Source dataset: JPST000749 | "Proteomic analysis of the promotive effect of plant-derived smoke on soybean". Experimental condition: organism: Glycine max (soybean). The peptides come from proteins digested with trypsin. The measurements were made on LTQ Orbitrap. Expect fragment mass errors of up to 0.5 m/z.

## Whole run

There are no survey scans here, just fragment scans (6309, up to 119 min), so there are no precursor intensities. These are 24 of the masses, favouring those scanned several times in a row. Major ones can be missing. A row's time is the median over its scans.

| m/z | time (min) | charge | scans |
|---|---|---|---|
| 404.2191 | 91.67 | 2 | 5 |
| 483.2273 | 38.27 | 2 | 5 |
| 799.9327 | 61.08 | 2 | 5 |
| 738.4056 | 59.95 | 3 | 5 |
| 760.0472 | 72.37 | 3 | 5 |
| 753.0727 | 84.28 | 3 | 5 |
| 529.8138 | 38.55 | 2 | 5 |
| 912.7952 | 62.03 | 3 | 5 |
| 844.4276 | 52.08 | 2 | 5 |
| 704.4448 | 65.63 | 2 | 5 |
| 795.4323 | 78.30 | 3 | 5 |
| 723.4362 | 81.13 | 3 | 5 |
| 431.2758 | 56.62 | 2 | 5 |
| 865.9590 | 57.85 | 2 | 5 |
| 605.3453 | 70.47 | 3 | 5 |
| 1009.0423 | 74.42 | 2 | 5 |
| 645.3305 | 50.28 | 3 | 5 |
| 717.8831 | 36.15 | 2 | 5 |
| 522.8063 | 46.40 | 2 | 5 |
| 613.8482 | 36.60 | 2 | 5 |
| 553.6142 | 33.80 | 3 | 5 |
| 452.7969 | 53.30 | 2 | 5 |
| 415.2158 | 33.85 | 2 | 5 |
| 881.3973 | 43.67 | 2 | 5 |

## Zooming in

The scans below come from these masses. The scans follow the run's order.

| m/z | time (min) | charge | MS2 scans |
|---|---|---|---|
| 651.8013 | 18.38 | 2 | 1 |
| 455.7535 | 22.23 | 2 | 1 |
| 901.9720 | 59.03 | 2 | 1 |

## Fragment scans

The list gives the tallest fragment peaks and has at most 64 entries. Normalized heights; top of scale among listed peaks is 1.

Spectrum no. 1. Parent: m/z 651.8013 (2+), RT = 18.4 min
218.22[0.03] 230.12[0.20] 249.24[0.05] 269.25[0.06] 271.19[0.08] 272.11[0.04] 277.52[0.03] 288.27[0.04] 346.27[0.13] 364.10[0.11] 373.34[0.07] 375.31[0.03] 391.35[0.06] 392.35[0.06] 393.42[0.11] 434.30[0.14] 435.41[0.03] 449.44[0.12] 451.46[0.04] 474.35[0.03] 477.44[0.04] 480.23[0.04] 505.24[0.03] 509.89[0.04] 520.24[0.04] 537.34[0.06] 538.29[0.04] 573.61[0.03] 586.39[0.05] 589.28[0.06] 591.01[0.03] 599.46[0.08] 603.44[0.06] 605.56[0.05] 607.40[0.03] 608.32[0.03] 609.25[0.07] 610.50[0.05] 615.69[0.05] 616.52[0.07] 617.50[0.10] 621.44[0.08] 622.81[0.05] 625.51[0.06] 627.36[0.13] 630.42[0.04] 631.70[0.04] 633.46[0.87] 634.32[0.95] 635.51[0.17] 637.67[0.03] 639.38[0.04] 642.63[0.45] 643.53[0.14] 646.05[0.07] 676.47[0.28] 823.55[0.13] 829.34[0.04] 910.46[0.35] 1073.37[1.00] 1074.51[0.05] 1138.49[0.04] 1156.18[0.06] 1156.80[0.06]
Likeliest peptide: TQYSFSDNAAAK
Posterior probability: 99%
Peak assignments:
218.22 y2
230.12 b2
271.19 y3-H2O
375.31 b3-H2O
393.42 b3
474.35 y5
480.23 b4
537.34 y10^2
589.28 y6
599.46 a5
609.25 b5-H2O
627.36 b5
642.63 prec-H2O^2
676.47 y7
823.55 y8
829.34 b7
910.46 y9
1073.37 y10
1074.51 y10 iso1
1138.49 b11-H2O

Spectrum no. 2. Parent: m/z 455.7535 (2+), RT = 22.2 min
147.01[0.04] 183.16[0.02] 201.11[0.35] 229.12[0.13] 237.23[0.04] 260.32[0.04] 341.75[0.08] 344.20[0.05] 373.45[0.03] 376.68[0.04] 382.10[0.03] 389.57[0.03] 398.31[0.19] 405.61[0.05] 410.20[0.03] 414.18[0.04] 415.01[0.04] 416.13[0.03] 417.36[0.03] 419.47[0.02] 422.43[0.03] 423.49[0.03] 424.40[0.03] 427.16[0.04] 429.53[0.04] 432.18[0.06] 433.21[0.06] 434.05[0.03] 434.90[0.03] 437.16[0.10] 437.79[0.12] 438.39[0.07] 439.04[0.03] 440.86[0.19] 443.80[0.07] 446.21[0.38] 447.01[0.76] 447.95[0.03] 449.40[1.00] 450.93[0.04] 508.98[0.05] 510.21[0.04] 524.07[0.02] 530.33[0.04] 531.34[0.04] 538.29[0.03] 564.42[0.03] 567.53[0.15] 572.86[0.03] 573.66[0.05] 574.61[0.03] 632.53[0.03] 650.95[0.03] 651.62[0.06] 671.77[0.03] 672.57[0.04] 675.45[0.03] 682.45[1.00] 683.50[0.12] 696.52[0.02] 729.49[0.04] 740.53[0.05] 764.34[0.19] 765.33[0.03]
Likeliest peptide: DIDGHLLK
Posterior probability: 99%
Peak assignments:
147.01 y1
201.11 a2
229.12 b2
260.32 y2
341.75 y6^2
344.20 b3
373.45 y3
398.31 y7^2
447.01 prec-H2O^2
538.29 b5
567.53 y5
682.45 y6
683.50 y6 iso1
764.34 b7
765.33 b7 iso1

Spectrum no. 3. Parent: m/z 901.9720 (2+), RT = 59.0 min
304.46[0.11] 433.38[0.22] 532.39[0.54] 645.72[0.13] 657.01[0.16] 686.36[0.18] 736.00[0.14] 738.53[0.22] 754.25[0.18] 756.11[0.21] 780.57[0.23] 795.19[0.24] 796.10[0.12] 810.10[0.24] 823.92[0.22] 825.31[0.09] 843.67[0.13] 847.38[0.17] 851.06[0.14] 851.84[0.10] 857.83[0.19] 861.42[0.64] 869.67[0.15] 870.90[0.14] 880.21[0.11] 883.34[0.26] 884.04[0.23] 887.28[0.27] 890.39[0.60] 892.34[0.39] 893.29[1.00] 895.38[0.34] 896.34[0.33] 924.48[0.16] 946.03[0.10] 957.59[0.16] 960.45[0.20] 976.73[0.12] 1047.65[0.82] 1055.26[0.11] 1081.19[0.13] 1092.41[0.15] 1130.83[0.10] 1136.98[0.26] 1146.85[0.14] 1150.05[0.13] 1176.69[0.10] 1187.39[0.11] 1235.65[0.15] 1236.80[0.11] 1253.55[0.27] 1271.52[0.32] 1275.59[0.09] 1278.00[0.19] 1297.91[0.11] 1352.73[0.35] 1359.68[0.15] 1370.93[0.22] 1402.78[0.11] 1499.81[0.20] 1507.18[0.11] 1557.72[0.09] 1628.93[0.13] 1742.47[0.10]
Likeliest peptide: TIVDDLVSVDTLVEER
Posterior probability: 99%
Peak assignments:
433.38 y3
532.39 y4
738.53 b7-H2O
795.19 y14^2
861.42 y7
893.29 prec-H2O^2
924.48 b9-H2O
960.45 y8
1047.65 y9
1146.85 y10
1253.55 b12-H2O
1271.52 b12
1352.73 b13-H2O
1370.93 b13
1499.81 b14
1628.93 b15

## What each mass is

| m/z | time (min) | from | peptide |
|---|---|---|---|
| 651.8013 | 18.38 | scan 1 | TQYSFSDNAAAK |
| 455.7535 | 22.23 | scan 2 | DIDGHLLK |
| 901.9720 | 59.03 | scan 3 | TIVDDLVSVDTLVEER |